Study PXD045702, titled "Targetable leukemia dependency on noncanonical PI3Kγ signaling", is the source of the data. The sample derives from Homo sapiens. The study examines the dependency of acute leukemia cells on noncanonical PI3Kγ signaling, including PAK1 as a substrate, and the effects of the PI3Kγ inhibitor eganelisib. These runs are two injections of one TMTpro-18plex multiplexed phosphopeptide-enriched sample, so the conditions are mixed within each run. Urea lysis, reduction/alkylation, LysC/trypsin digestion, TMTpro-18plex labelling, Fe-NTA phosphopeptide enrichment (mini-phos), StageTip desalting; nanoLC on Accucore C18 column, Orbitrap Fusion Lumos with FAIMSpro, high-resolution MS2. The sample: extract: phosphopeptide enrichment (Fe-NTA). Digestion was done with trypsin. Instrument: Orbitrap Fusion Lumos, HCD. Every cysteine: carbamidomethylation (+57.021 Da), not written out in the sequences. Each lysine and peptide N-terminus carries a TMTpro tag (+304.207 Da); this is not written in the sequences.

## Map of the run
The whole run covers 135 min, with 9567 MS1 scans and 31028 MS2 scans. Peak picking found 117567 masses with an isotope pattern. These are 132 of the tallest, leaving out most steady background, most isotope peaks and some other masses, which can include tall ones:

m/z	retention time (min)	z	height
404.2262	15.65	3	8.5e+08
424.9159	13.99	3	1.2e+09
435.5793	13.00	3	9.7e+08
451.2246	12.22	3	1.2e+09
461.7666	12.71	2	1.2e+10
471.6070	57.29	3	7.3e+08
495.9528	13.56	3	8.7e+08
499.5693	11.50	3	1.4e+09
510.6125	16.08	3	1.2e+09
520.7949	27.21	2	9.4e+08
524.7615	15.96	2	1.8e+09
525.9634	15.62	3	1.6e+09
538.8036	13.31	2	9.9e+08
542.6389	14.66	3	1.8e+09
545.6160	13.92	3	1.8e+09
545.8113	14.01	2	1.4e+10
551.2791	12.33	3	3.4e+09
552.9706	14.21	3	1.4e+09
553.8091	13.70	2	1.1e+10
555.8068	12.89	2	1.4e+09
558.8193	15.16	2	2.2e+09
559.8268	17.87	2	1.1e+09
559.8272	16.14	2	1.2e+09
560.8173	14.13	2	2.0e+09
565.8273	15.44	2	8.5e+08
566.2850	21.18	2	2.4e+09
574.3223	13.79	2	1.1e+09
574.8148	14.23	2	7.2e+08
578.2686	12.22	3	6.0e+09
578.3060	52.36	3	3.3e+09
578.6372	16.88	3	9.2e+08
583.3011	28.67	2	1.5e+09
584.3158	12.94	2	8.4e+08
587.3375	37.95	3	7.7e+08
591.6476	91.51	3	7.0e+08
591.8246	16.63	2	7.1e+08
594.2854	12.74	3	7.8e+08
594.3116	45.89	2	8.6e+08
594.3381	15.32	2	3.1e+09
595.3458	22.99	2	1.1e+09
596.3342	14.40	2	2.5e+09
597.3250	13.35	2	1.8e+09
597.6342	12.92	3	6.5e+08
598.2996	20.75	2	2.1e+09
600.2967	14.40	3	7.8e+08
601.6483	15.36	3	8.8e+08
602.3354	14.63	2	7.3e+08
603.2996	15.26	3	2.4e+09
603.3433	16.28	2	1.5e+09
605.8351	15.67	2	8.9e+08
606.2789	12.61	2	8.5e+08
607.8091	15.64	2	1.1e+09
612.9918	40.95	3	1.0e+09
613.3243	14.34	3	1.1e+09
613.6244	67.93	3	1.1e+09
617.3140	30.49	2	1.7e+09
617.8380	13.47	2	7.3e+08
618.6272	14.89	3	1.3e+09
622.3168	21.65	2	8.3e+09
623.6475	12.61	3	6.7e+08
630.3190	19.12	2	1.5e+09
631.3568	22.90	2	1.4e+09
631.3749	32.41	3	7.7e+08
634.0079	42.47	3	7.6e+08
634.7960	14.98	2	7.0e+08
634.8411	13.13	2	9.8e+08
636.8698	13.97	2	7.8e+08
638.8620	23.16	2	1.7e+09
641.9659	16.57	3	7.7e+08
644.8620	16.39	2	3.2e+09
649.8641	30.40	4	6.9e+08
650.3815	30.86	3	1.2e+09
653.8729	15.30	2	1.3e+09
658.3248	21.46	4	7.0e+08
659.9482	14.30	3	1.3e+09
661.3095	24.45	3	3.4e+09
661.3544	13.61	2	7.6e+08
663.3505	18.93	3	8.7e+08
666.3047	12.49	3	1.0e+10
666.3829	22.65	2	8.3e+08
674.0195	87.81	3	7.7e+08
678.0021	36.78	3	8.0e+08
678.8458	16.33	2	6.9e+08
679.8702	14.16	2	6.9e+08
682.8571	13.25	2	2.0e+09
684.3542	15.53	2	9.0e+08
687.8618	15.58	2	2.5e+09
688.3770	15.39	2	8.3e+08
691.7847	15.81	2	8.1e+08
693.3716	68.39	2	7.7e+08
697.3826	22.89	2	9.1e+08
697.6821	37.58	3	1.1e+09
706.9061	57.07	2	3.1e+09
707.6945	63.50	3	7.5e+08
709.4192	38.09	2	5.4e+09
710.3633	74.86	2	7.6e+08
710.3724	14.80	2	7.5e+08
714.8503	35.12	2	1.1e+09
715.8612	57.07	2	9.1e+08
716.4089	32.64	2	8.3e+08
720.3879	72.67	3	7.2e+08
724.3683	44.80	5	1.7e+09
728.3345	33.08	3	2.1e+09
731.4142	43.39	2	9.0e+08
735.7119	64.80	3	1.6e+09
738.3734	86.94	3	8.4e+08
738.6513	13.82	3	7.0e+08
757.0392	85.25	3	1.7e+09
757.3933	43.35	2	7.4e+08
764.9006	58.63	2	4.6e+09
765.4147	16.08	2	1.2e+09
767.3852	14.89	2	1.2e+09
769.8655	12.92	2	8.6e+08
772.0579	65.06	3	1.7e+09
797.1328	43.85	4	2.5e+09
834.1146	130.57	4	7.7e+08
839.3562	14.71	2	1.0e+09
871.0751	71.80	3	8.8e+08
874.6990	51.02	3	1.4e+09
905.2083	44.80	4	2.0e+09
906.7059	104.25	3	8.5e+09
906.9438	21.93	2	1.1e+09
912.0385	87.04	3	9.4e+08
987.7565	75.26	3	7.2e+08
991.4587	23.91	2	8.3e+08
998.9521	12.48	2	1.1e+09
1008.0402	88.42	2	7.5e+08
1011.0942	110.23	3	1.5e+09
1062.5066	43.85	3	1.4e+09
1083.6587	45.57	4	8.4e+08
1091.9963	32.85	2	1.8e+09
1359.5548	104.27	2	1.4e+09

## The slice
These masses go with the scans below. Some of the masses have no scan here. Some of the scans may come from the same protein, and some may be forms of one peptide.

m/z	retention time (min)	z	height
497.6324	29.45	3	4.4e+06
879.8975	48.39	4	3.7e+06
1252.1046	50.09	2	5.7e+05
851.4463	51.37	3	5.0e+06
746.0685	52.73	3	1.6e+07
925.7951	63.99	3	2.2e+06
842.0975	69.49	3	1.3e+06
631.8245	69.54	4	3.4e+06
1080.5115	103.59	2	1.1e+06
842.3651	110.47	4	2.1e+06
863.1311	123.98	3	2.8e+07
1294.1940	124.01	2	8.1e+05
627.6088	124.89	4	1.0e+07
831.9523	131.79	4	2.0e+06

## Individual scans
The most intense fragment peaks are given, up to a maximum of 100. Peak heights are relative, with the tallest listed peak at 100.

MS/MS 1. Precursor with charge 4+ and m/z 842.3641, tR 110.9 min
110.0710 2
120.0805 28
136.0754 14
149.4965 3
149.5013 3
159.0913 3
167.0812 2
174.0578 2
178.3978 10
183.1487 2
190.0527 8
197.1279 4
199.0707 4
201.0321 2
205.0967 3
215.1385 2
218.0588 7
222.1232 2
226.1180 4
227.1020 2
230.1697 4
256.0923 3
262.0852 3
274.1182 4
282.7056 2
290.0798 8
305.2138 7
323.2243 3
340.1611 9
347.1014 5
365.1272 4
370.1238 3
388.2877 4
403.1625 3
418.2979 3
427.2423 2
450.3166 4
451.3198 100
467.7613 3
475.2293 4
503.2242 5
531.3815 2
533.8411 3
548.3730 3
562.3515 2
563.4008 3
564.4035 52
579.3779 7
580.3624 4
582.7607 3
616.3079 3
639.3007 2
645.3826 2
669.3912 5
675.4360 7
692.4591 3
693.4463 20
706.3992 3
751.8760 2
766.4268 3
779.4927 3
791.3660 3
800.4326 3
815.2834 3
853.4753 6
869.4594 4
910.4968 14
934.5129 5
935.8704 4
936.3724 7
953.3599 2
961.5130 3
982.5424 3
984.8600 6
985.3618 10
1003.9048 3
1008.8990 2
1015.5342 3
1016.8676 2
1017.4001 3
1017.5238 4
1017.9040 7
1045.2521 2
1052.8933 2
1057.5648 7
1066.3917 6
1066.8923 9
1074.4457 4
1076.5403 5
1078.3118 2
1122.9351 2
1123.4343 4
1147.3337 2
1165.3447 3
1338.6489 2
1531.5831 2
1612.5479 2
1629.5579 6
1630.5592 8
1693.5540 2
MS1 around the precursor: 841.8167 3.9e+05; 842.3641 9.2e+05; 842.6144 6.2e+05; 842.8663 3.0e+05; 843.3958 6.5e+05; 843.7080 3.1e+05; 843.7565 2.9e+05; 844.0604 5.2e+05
Peaks accounted for: none made
Peptide call: unknown

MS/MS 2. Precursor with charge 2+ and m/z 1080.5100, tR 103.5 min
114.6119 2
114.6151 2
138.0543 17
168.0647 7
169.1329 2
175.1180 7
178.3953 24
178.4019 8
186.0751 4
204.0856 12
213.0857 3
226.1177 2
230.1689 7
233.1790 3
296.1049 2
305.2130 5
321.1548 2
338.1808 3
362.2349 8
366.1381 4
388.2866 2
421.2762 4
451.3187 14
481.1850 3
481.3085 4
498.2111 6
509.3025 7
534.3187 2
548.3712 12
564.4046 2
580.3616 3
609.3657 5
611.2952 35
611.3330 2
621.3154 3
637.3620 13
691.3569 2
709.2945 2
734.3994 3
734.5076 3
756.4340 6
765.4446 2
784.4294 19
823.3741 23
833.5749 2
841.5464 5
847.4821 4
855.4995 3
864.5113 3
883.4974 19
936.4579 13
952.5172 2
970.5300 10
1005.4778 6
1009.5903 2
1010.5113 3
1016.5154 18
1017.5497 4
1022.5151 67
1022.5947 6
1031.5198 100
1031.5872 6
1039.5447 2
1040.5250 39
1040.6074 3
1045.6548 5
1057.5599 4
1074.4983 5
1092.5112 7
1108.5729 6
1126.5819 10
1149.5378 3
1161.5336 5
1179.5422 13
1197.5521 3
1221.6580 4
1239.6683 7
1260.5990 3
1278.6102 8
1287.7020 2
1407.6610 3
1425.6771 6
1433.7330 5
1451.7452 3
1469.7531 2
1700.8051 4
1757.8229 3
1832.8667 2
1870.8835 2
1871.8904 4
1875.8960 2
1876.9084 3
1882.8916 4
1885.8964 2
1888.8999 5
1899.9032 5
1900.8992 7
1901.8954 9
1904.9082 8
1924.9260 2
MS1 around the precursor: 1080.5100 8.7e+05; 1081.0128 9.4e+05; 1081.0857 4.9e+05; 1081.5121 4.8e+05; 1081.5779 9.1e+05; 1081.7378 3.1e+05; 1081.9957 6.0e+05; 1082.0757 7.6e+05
Peaks accounted for:
mz,ion
175.1180,y(1)
213.0857,internal-PD
305.2130,cleaved tag
321.1548,y(2)-NH3
338.1808,y(2)
362.2349,b(1)
481.1850,y(3)-NH3
481.3085,a(2)
498.2111,y(3)
509.3025,b(2)
609.3657,a(3)
611.2952,y(4)
637.3620,b(3)
709.2945,y(5)-NH3
756.4340,a(4)
784.4294,b(4)
823.3741,y(6)
855.4995,a(5)
883.4974,b(5)
936.4579,y(7)
952.5172,b(6)-H2O
970.5300,b(6)
1005.4778,y(8)-H3PO4
1031.5198,precursor-H3PO4++
1039.5447,b(7)-H2O
1040.5250,b(7)-NH3
1057.5599,b(7)
1092.5112,y(9)-H3PO4
1126.5819,b(8)-H3PO4
1179.5422,y(10)-H3PO4
1239.6683,b(9)-H3PO4
1278.6102,y(11)-H3PO4
1425.6771,y(12)-H3PO4
1451.7452,b(11)-H3PO4
1700.8051,y(14)-H3PO4
Peptide call: GFQFVSSS(ph)LPDICYR
P(correct): 0.98
Source protein: CCHC-type zinc finger nucleic acid binding protein (CNBP, P62633)

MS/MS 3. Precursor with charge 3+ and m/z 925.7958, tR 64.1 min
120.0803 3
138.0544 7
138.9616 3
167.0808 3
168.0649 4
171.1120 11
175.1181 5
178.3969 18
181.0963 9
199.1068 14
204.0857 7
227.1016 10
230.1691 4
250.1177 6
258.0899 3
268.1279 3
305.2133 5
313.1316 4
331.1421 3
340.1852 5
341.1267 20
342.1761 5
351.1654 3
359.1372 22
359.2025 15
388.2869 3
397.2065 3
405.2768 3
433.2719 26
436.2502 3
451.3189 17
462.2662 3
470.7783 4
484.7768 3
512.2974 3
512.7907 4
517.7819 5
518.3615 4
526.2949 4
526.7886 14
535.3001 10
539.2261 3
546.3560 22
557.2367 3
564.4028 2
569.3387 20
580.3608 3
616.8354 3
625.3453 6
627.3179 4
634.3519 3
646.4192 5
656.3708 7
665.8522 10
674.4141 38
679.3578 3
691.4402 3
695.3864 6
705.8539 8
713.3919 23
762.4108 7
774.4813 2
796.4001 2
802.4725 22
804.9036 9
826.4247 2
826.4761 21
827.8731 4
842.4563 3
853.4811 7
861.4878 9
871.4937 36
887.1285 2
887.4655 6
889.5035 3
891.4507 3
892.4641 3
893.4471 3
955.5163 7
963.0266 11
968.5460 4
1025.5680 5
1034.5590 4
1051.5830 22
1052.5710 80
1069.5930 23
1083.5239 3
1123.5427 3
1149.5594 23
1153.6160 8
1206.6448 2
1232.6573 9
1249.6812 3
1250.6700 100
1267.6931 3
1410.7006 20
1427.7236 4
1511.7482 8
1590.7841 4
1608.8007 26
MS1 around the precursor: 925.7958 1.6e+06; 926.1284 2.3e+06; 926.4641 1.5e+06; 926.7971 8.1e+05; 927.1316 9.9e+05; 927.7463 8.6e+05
Peaks accounted for:
mz,ion
171.1120,internal-LG
175.1181,y(1)
181.0963,internal-PT-H2O
199.1068,internal-PT
227.1016,internal-PE
258.0899,internal-CP
305.2133,cleaved tag
340.1852,internal-PEL
341.1267,internal-PTC-H2O
342.1761,y(3)-NH3
359.1372,internal-PTC
359.2025,y(3)
397.2065,internal-PTPT
405.2768,a(1)
433.2719,b(1)
517.7819,y(10)-H2O++
518.3615,a(2)
526.7886,y(10)++
546.3560,b(2)
557.2367,internal-PTPTC
569.3387,y(5)
616.8354,y(12)-H2O++
646.4192,a(3)
656.3708,y(6)
674.4141,b(3)
695.3864,y(7)-H2O
705.8539,y(13)++
713.3919,y(7)
774.4813,a(4)
802.4725,b(4)
804.9036,y(15)++
826.4761,y(8)
871.4937,b(5)-H3PO4
955.5163,y(9)
968.5460,b(6)-H3PO4
1034.5590,y(10)-H2O
1052.5710,y(10)
1069.5930,b(7)-H3PO4
1149.5594,b(7)-H2O
1153.6160,y(11)
1232.6573,y(12)-H2O
1250.6700,y(12)
1267.6931,b(9)-H3PO4
1410.7006,y(13)
1427.7236,b(10)-H3PO4
1511.7482,y(14)
1590.7841,y(15)-H2O
1608.8007,y(15)
Peptide call: QLQQS(ph)PTPTCPTPELGSPLPSR
P(correct): 0.95
Source protein: Codanin-1 (CDAN1, Q8IWY9)

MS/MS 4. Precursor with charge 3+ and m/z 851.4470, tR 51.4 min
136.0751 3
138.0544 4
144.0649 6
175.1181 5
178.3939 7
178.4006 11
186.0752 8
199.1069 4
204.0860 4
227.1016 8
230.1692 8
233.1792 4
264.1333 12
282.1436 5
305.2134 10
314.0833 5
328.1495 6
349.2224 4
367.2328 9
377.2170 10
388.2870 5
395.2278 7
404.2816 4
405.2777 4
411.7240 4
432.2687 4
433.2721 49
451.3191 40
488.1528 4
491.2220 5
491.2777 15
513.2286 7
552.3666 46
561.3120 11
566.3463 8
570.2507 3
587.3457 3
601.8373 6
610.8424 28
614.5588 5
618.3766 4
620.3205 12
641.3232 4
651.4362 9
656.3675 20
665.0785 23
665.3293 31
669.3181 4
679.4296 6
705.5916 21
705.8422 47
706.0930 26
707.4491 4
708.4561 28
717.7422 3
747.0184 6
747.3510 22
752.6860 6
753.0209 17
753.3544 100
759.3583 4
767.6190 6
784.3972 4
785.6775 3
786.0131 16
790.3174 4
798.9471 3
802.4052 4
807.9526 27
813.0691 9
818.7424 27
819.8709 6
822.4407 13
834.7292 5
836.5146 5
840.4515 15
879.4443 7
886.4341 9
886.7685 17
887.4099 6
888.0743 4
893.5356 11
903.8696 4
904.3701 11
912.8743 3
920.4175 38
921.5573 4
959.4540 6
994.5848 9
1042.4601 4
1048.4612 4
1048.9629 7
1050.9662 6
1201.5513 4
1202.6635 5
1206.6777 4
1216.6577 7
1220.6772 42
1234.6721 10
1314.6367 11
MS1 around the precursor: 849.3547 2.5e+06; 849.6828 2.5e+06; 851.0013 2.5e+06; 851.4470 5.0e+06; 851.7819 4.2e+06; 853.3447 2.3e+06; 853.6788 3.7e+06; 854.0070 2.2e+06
Peaks accounted for:
mz,ion
264.1333,internal-PSP-H2O
282.1436,internal-PSP
305.2134,cleaved tag
328.1495,internal-PET
395.2278,internal-PPSI
405.2777,a(1)
433.2721,b(1)
451.3191,y(1)
513.2286,internal-PETGQ
552.3666,y(2)
570.2507,internal-PETGQG
587.3457,b(3)
601.8373,y(9)-H2O++
610.8424,y(9)++
651.4362,y(3)
656.3675,b(4)-H3PO4
708.4561,y(4)
798.9471,y(13)-H2O++
807.9526,y(13)++
836.5146,y(5)
840.4515,b(6)-H3PO4
893.5356,y(6)
920.4175,b(6)-H2O
994.5848,y(7)
1201.5513,b(9)-H2O
1202.6635,y(9)-H2O
1220.6772,y(9)
1234.6721,b(10)-H3PO4
1314.6367,b(10)-H2O
Peptide call: QPGS(ph)PSPPSIPETGQGVTK
P(correct): 0.98
Source protein: Zinc finger protein 385A (ZNF385A, Q96PM9)

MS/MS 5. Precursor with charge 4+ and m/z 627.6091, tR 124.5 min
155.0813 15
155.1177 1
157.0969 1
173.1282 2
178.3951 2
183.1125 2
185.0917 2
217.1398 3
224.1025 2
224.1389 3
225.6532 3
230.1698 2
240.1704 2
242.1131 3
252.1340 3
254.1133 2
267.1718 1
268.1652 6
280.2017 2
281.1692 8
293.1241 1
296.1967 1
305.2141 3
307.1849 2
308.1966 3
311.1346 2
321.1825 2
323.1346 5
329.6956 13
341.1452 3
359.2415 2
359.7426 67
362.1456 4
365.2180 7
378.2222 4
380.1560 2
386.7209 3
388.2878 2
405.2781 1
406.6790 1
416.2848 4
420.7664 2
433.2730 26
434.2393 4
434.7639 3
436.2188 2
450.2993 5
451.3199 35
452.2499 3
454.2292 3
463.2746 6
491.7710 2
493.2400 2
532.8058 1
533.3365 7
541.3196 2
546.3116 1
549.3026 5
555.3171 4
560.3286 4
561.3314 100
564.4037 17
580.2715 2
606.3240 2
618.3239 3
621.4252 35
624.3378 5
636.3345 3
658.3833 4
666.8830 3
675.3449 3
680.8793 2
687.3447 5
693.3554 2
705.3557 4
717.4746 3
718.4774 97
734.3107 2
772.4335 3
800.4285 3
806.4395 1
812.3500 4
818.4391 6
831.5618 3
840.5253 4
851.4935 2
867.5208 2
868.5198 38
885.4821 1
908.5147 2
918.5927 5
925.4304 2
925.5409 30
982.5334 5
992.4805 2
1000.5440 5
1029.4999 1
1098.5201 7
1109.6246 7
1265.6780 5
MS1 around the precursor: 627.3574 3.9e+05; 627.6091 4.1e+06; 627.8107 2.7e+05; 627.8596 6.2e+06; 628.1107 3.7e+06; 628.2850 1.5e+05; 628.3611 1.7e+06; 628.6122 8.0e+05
Peaks accounted for:
mz,ion
155.0813,internal-GP
157.0969,internal-PS-CO
185.0917,internal-PS
224.1025,internal-GPS-H2O
242.1131,internal-GPS
268.1652,internal-PLG
305.2141,cleaved tag
308.1966,internal-PPL
359.7426,y(4)++
365.2180,internal-PPLG
405.2781,a(1)
416.2848,y(5)++
433.2730,b(1)
451.3199,y(1)
452.2499,internal-PLGPS
533.3365,a(2)
549.3026,internal-PPLGPS
561.3314,b(2)
564.4037,y(2)
621.4252,y(3)
658.3833,b(3)
718.4774,y(4)
831.5618,y(5)
840.5253,a(5)
851.4935,b(5)-NH3
868.5198,b(5)
908.5147,b(6)-NH3
918.5927,y(6)
925.5409,b(6)
1109.6246,b(8)
1265.6780,b(10)-H3PO4
Peptide call: QQPPLGPSSS(ph)LLSLPGLK
P(correct): 0.50
Next best: QQPPLGPSS(ph)SLLSLPGLK [0.40]; QQPPLGPS(ph)SSLLSLPGLK [0.05]
Source protein: TBC1 domain family member 10B (TBC1D10B, Q4KMP7)

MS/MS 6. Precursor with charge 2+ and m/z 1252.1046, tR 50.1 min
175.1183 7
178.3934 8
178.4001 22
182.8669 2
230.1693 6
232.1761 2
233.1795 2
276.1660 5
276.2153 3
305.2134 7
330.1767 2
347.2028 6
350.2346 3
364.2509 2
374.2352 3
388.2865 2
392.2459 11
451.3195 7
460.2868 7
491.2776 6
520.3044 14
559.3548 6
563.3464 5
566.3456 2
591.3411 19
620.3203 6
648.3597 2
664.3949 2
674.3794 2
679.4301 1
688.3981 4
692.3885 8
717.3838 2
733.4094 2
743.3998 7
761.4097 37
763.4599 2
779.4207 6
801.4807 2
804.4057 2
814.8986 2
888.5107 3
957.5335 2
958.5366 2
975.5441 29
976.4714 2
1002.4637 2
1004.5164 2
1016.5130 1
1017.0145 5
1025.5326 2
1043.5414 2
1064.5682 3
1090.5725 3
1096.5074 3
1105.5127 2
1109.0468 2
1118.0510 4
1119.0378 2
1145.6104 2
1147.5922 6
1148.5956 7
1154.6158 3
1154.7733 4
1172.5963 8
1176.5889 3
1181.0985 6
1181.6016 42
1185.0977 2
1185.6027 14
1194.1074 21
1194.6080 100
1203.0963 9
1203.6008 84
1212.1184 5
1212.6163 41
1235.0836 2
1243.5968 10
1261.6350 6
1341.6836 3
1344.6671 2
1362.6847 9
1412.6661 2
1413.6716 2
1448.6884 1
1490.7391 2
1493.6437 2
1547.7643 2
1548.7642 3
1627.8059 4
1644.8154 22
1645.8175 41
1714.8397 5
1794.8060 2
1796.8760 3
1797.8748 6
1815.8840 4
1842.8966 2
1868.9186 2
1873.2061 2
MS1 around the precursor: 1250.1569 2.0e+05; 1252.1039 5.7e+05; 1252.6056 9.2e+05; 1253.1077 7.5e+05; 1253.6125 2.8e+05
Peaks accounted for:
mz,ion
175.1183,y(1)
276.1660,y(2)
305.2134,cleaved tag
330.1767,y(3)-NH3
347.2028,y(3)
364.2509,a(1)
392.2459,b(1)
460.2868,y(4)
520.3044,b(2)
559.3548,y(5)
563.3464,a(3)
591.3411,b(3)
664.3949,a(4)
674.3794,b(4)-H2O
688.3981,y(6)
692.3885,b(4)
761.4097,b(5)-H3PO4
801.4807,y(7)
888.5107,y(8)
957.5335,y(9)-H2O
958.5366,y(9)-H2O 13C
975.5441,y(9)
1043.5414,b(8)-H3PO4
1090.5725,y(10)
1147.5922,y(11)
1148.5956,y(11) 13C
1243.5968,precursor-NH3++
1261.6350,y(12)
1344.6671,y(13)-H2O
1362.6847,y(13)
1490.7391,y(14)
1547.7643,y(15)
1548.7642,y(15) 13C
1644.8154,y(16)
1645.8175,y(16) 13C
Peptide call: SQATS(ph)PGQTNGDSSLEVLATR
P(correct): 0.99
Source protein: PDZ and LIM domain protein 2 (PDLIM2, Q96JY6)

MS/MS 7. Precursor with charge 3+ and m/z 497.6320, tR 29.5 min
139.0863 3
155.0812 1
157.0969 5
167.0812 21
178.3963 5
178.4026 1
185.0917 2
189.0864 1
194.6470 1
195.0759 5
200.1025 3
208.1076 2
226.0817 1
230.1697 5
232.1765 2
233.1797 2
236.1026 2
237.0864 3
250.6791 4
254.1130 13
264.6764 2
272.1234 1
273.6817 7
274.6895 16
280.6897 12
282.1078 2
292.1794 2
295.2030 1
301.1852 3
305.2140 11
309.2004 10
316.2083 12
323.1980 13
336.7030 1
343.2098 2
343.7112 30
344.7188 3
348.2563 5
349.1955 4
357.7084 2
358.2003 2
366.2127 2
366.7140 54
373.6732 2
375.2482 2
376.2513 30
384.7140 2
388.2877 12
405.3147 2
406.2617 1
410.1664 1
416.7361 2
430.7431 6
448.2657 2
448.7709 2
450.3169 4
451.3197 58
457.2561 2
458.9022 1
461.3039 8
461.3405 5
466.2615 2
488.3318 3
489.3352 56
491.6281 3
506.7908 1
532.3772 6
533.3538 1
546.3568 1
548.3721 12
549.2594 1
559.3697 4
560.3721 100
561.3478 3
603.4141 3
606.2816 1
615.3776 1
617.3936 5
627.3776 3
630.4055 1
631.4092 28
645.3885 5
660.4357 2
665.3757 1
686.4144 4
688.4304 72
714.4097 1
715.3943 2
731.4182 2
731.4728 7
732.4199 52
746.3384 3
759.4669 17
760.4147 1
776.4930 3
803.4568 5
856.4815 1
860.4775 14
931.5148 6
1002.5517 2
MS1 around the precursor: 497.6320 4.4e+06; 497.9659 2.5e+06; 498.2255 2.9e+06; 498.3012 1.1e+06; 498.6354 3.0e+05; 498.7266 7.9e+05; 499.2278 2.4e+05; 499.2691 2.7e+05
Peaks accounted for:
mz,ion
139.0863,internal-S(-h2o)P-CO
167.0812,internal-S(-h2o)P
200.1025,internal-AAG
274.6895,y(2)++
282.1078,internal-DS(-h2o)P
305.2140,cleaved tag
309.2004,y(3)++
348.2563,a(1)
357.7084,y(4)-H2O++
358.2003,y(4)-NH3++
366.7140,y(4)++
376.2513,b(1)
430.7431,y(6)++
451.3197,y(1)
457.2561,y(7)-H2O++
461.3405,a(2)
466.2615,y(7)++
489.3352,b(2)
491.6281,precursor-H2O+++
532.3772,a(3)
548.3721,y(2)
560.3721,b(3)
603.4141,a(4)
617.3936,y(3)
631.4092,b(4)
660.4357,a(5)
688.4304,b(5)
714.4097,y(4)-H2O
715.3943,y(4)-NH3
731.4728,a(6)
732.4199,y(4)
759.4669,b(6)
803.4568,y(5)
856.4815,b(7)-H2O
860.4775,y(6)
931.5148,y(7)
1002.5517,y(8)
Peptide call: ALAAGADS(-h2o)PK
P(correct): 0.90
Source protein: TBC1 domain family member 10B (TBC1D10B, Q4KMP7)

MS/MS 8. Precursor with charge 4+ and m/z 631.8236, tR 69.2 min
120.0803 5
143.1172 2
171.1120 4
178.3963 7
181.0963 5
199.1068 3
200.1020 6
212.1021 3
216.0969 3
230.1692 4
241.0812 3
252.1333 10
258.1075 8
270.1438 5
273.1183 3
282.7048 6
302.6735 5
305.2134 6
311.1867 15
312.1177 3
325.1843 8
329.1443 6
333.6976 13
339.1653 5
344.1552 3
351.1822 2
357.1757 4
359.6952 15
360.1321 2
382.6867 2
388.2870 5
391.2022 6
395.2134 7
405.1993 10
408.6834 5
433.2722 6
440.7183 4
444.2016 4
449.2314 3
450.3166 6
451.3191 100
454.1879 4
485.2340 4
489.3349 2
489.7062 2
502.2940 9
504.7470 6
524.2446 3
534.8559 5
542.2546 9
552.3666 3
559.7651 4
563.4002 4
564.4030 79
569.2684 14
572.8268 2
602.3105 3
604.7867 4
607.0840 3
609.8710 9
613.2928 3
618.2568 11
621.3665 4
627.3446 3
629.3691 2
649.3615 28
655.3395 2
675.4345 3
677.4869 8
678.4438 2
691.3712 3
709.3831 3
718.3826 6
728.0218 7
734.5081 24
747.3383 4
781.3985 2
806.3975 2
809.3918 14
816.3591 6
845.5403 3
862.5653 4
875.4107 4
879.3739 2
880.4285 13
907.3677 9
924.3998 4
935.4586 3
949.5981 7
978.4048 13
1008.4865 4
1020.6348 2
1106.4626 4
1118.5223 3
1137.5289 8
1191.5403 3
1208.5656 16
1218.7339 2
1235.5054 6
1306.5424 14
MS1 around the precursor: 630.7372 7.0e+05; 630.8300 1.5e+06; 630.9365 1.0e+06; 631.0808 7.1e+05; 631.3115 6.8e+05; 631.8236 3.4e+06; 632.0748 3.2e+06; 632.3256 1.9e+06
Peaks accounted for:
mz,ion
120.0803,F immonium
143.1172,internal-GL-CO
171.1120,internal-GL
181.0963,internal-PT-H2O
199.1068,internal-PT
200.1020,internal-AQ
216.0969,internal-SQ
252.1333,internal-APT-H2O
258.1075,internal-QE
270.1438,internal-APT
273.1183,internal-SQG
282.7048,y(2)++
305.2134,cleaved tag
329.1443,internal-AQE
344.1552,internal-ASQG
357.1757,internal-PTAS
360.1321,internal-CAQ
433.2722,b(1)
451.3191,y(1)
485.2340,internal-PTASQ
502.2940,b(2)-H3PO4
542.2546,internal-PTASQG
564.4030,y(2)
609.8710,y(9)++
649.3615,b(3)-H3PO4
677.4869,y(3)
734.5081,y(4)
747.3383,b(3)
809.3918,b(4)-H3PO4
845.5403,y(5)-NH3
862.5653,y(5)
879.3739,a(4)
880.4285,b(5)-H3PO4
907.3677,b(4)
949.5981,y(6)
978.4048,b(5)
1008.4865,b(6)-H3PO4
1020.6348,y(7)
1106.4626,b(6)
1137.5289,b(7)-H3PO4
1208.5656,b(8)-H3PO4
1218.7339,y(9)
1235.5054,b(7)
1306.5424,b(8)
Peptide call: QS(ph)FCAQEAPTASQGLLK
P(correct): 0.99
Source protein: TBC1 domain family member 9B (TBC1D9B, Q66K14)

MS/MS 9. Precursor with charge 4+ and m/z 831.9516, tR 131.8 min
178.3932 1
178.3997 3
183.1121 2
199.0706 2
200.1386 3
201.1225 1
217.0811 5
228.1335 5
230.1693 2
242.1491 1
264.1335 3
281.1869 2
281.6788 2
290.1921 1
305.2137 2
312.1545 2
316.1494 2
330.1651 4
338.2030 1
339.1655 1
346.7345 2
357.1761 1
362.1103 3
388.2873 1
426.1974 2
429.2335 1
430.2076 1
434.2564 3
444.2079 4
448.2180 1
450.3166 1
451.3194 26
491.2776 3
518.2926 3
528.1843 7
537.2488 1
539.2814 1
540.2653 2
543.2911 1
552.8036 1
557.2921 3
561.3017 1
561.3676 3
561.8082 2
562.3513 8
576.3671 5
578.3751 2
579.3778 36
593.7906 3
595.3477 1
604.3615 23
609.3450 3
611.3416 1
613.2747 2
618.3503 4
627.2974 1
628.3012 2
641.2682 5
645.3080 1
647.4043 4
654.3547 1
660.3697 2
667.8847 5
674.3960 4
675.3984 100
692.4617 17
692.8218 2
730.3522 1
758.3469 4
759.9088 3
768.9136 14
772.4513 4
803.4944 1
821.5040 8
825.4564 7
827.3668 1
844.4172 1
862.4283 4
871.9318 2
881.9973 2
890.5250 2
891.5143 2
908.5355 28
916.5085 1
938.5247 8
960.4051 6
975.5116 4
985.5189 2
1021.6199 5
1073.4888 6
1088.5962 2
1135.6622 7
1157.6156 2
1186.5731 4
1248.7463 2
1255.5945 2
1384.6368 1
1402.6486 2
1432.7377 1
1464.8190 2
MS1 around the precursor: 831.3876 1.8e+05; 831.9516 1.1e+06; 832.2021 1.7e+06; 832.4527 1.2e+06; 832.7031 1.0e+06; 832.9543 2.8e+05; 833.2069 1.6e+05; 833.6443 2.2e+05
Peaks accounted for:
mz,ion
183.1121,internal-SL-H2O
199.0706,internal-SE-H2O
200.1386,internal-LN-CO
201.1225,internal-SL
217.0811,internal-SE
228.1335,internal-LN
242.1491,internal-IQ
281.6788,y(2)-NH3++
290.1921,y(2)++
305.2137,cleaved tag
312.1545,internal-LSE-H2O
316.1494,internal-SDL
330.1651,internal-LSE
339.1655,internal-ELN-H2O
346.7345,y(3)++
357.1761,internal-ELN
362.1103,internal-PPS(ph)
429.2335,internal-SDLL
434.2564,b(1)
444.2079,internal-SELN
451.3194,y(1)
491.2776,b(2)
561.3676,y(2)-H2O
562.3513,y(2)-NH3
576.3671,a(3)
579.3778,y(2)
604.3615,b(3)
647.4043,a(4)
675.3984,b(4)
692.4617,y(3)
772.4513,b(5)
803.4944,y(4)-H2O
821.5040,y(4)
890.5250,y(5)-H2O
891.5143,y(5)-NH3
908.5355,y(5)
938.5247,b(7)-H3PO4
1021.6199,y(6)
1135.6622,y(7)
1248.7463,y(8)
1432.7377,b(11)
1464.8190,y(10)
Peptide call: EGLAPPS(ph)PSLVSDLLSELNISEIQK
P(correct): 0.95
Source protein: Protein bicaudal D homolog 2 (BICD2, Q8TD16)

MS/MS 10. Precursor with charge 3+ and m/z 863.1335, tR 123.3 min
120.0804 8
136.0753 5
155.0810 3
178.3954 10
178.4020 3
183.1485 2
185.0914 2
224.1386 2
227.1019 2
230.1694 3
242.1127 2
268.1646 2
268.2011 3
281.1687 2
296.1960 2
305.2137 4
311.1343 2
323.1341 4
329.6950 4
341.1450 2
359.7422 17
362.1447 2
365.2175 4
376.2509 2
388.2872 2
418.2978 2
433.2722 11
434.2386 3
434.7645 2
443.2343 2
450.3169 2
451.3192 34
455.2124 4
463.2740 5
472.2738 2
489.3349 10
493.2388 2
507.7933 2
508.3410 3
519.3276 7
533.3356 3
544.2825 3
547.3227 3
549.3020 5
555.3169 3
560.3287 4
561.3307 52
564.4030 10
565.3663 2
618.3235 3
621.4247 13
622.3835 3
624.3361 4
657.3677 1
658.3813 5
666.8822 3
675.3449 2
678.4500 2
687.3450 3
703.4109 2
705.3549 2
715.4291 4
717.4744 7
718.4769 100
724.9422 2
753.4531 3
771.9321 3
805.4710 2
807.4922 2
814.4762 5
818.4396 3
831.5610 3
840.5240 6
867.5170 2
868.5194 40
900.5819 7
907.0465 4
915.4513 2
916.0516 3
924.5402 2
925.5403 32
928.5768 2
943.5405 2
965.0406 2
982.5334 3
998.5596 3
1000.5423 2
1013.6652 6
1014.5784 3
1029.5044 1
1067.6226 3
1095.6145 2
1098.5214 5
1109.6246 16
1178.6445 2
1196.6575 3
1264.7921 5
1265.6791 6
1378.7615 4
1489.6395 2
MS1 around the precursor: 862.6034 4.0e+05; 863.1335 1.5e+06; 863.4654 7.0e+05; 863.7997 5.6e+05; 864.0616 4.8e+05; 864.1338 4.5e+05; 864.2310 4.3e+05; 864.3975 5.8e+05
Peaks accounted for:
mz,ion
155.0810,internal-GP
185.0914,internal-PS
242.1127,internal-GPS
268.1646,internal-PLG
305.2137,cleaved tag
359.7422,y(4)++
365.2175,internal-PPLG
433.2722,b(1)
451.3192,y(1)
533.3356,a(2)
547.3227,y(7)-H2O++
549.3020,internal-PPLGPS
561.3307,b(2)
564.4030,y(2)
621.4247,y(3)
658.3813,b(3)
718.4769,y(4)
831.5610,y(5)
840.5240,a(5)
868.5194,b(5)
900.5819,y(6)-H3PO4
925.5403,b(6)
965.0406,y(16)-H3PO4++
998.5596,y(6)
1013.6652,y(7)-H3PO4
1109.6246,b(8)
1178.6445,b(9)-H2O
1196.6575,b(9)
1265.6791,b(10)-H3PO4
1378.7615,b(11)-H3PO4
Peptide call: QQPPLGPSSS(ph)LLS(ph)LPGLK
P(correct): 0.95
Next best: QQPPLGPSS(ph)SLLS(ph)LPGLK [0.05]
Source protein: TBC1 domain family member 10B (TBC1D10B, Q4KMP7)

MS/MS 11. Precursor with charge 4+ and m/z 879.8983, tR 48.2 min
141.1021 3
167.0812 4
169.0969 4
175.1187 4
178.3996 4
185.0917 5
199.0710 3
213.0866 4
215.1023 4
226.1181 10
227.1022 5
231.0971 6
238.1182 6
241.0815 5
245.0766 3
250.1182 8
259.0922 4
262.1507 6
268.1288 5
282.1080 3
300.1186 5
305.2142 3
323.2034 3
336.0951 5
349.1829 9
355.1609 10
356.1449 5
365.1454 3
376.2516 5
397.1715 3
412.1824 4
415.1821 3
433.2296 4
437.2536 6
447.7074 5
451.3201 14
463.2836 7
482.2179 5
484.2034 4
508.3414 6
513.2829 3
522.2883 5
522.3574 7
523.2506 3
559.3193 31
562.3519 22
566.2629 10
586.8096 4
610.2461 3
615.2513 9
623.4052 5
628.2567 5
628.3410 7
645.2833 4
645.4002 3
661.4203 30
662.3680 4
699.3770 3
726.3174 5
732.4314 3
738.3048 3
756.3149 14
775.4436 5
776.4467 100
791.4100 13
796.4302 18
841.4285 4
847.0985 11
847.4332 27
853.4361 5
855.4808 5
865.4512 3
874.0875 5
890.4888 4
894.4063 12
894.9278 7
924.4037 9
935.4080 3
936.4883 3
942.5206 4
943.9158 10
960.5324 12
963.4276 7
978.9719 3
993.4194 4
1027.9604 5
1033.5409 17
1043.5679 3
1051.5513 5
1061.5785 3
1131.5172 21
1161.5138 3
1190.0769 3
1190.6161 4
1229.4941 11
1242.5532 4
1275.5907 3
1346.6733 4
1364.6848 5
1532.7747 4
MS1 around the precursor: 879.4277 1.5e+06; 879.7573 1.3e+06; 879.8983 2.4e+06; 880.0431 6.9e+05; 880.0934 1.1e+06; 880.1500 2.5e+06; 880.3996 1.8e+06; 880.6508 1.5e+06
Peaks accounted for:
mz,ion
141.1021,internal-PA-CO
167.0812,internal-PS-H2O
169.0969,internal-PA
175.1187,y(1)
185.0917,internal-PS
213.0866,internal-DP
215.1023,internal-VD
226.1181,internal-PQ
231.0971,internal-TE
262.1507,y(2)
282.1080,internal-DPS-H2O
300.1186,internal-DPS
305.2142,cleaved tag
336.0951,internal-PAS(ph)
349.1829,y(3)
355.1609,internal-PQE
376.2516,b(1)
412.1824,internal-PQEG
415.1821,internal-PSTE
447.7074,y(8)++
463.2836,b(2)
482.2179,y(9)-H3PO4++
523.2506,internal-PAPQE
559.3193,y(5)
562.3519,b(3)
566.2629,y(11)-H3PO4++
615.2513,y(11)++
628.2567,internal-PQEGSE
628.3410,y(6)-H3PO4
661.4203,b(4)
699.3770,y(7)-H3PO4
726.3174,y(6)
776.4467,b(5)
796.4302,y(8)-H3PO4
855.4808,b(6)-H2O
894.4063,y(8)
942.5206,b(7)-H2O
943.9158,y(18)-H3PO4++
960.5324,b(7)
963.4276,y(9)-H3PO4
1027.9604,y(20)-H3PO4++
1043.5679,b(8)-H2O
1061.5785,b(8)
1131.5172,y(11)-H3PO4
1190.6161,b(9)
1229.4941,y(11)
1346.6733,b(11)-H2O
1364.6848,b(11)
1532.7747,b(13)
Peptide call: ASVVDPSTESSPAPQEGSEQPAS(ph)PAS(ph)PLSSR
P(correct): 0.99
Source protein: TBC1 domain family member 9B (TBC1D9B, Q66K14)

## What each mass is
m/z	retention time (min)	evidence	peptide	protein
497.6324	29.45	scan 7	ALAAGADS(-h2o)PK	TBC1D10B
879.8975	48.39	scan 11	ASVVDPSTESSPAPQEGSEQPAS(ph)PAS(ph)PLSSR	TBC1D9B
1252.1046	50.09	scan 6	SQATS(ph)PGQTNGDSSLEVLATR	PDLIM2
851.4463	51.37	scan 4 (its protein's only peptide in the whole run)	QPGS(ph)PSPPSIPETGQGVTK	ZNF385A (rests on one peptide)
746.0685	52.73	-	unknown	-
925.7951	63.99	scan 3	QLQQS(ph)PTPTCPTPELGSPLPSR	CDAN1
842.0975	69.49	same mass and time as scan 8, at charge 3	QS(ph)FCAQEAPTASQGLLK	TBC1D9B
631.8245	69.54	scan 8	QS(ph)FCAQEAPTASQGLLK	TBC1D9B
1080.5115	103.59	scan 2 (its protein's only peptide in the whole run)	GFQFVSSS(ph)LPDICYR	CNBP (rests on one peptide)
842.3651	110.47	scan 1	unknown	-
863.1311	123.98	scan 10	QQPPLGPSSS(ph)LLS(ph)LPGLK (site uncertain)	TBC1D10B
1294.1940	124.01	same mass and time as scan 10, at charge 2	QQPPLGPSSS(ph)LLS(ph)LPGLK (site uncertain)	TBC1D10B
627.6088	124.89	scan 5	QQPPLGPSSS(ph)LLSLPGLK (site uncertain)	TBC1D10B
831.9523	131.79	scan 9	EGLAPPS(ph)PSLVSDLLSELNISEIQK	BICD2

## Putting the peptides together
- Scans 5, 7 and 10: 2 peptides of TBC1 domain family member 10B (TBC1D10B, Q4KMP7). These scans cover residues 125-134 and 649-666 of its 808 residues.
- Scans 8 and 11: 2 peptides of TBC1 domain family member 9B (TBC1D9B, Q66K14). These scans cover residues 410-457 of its 1250 residues.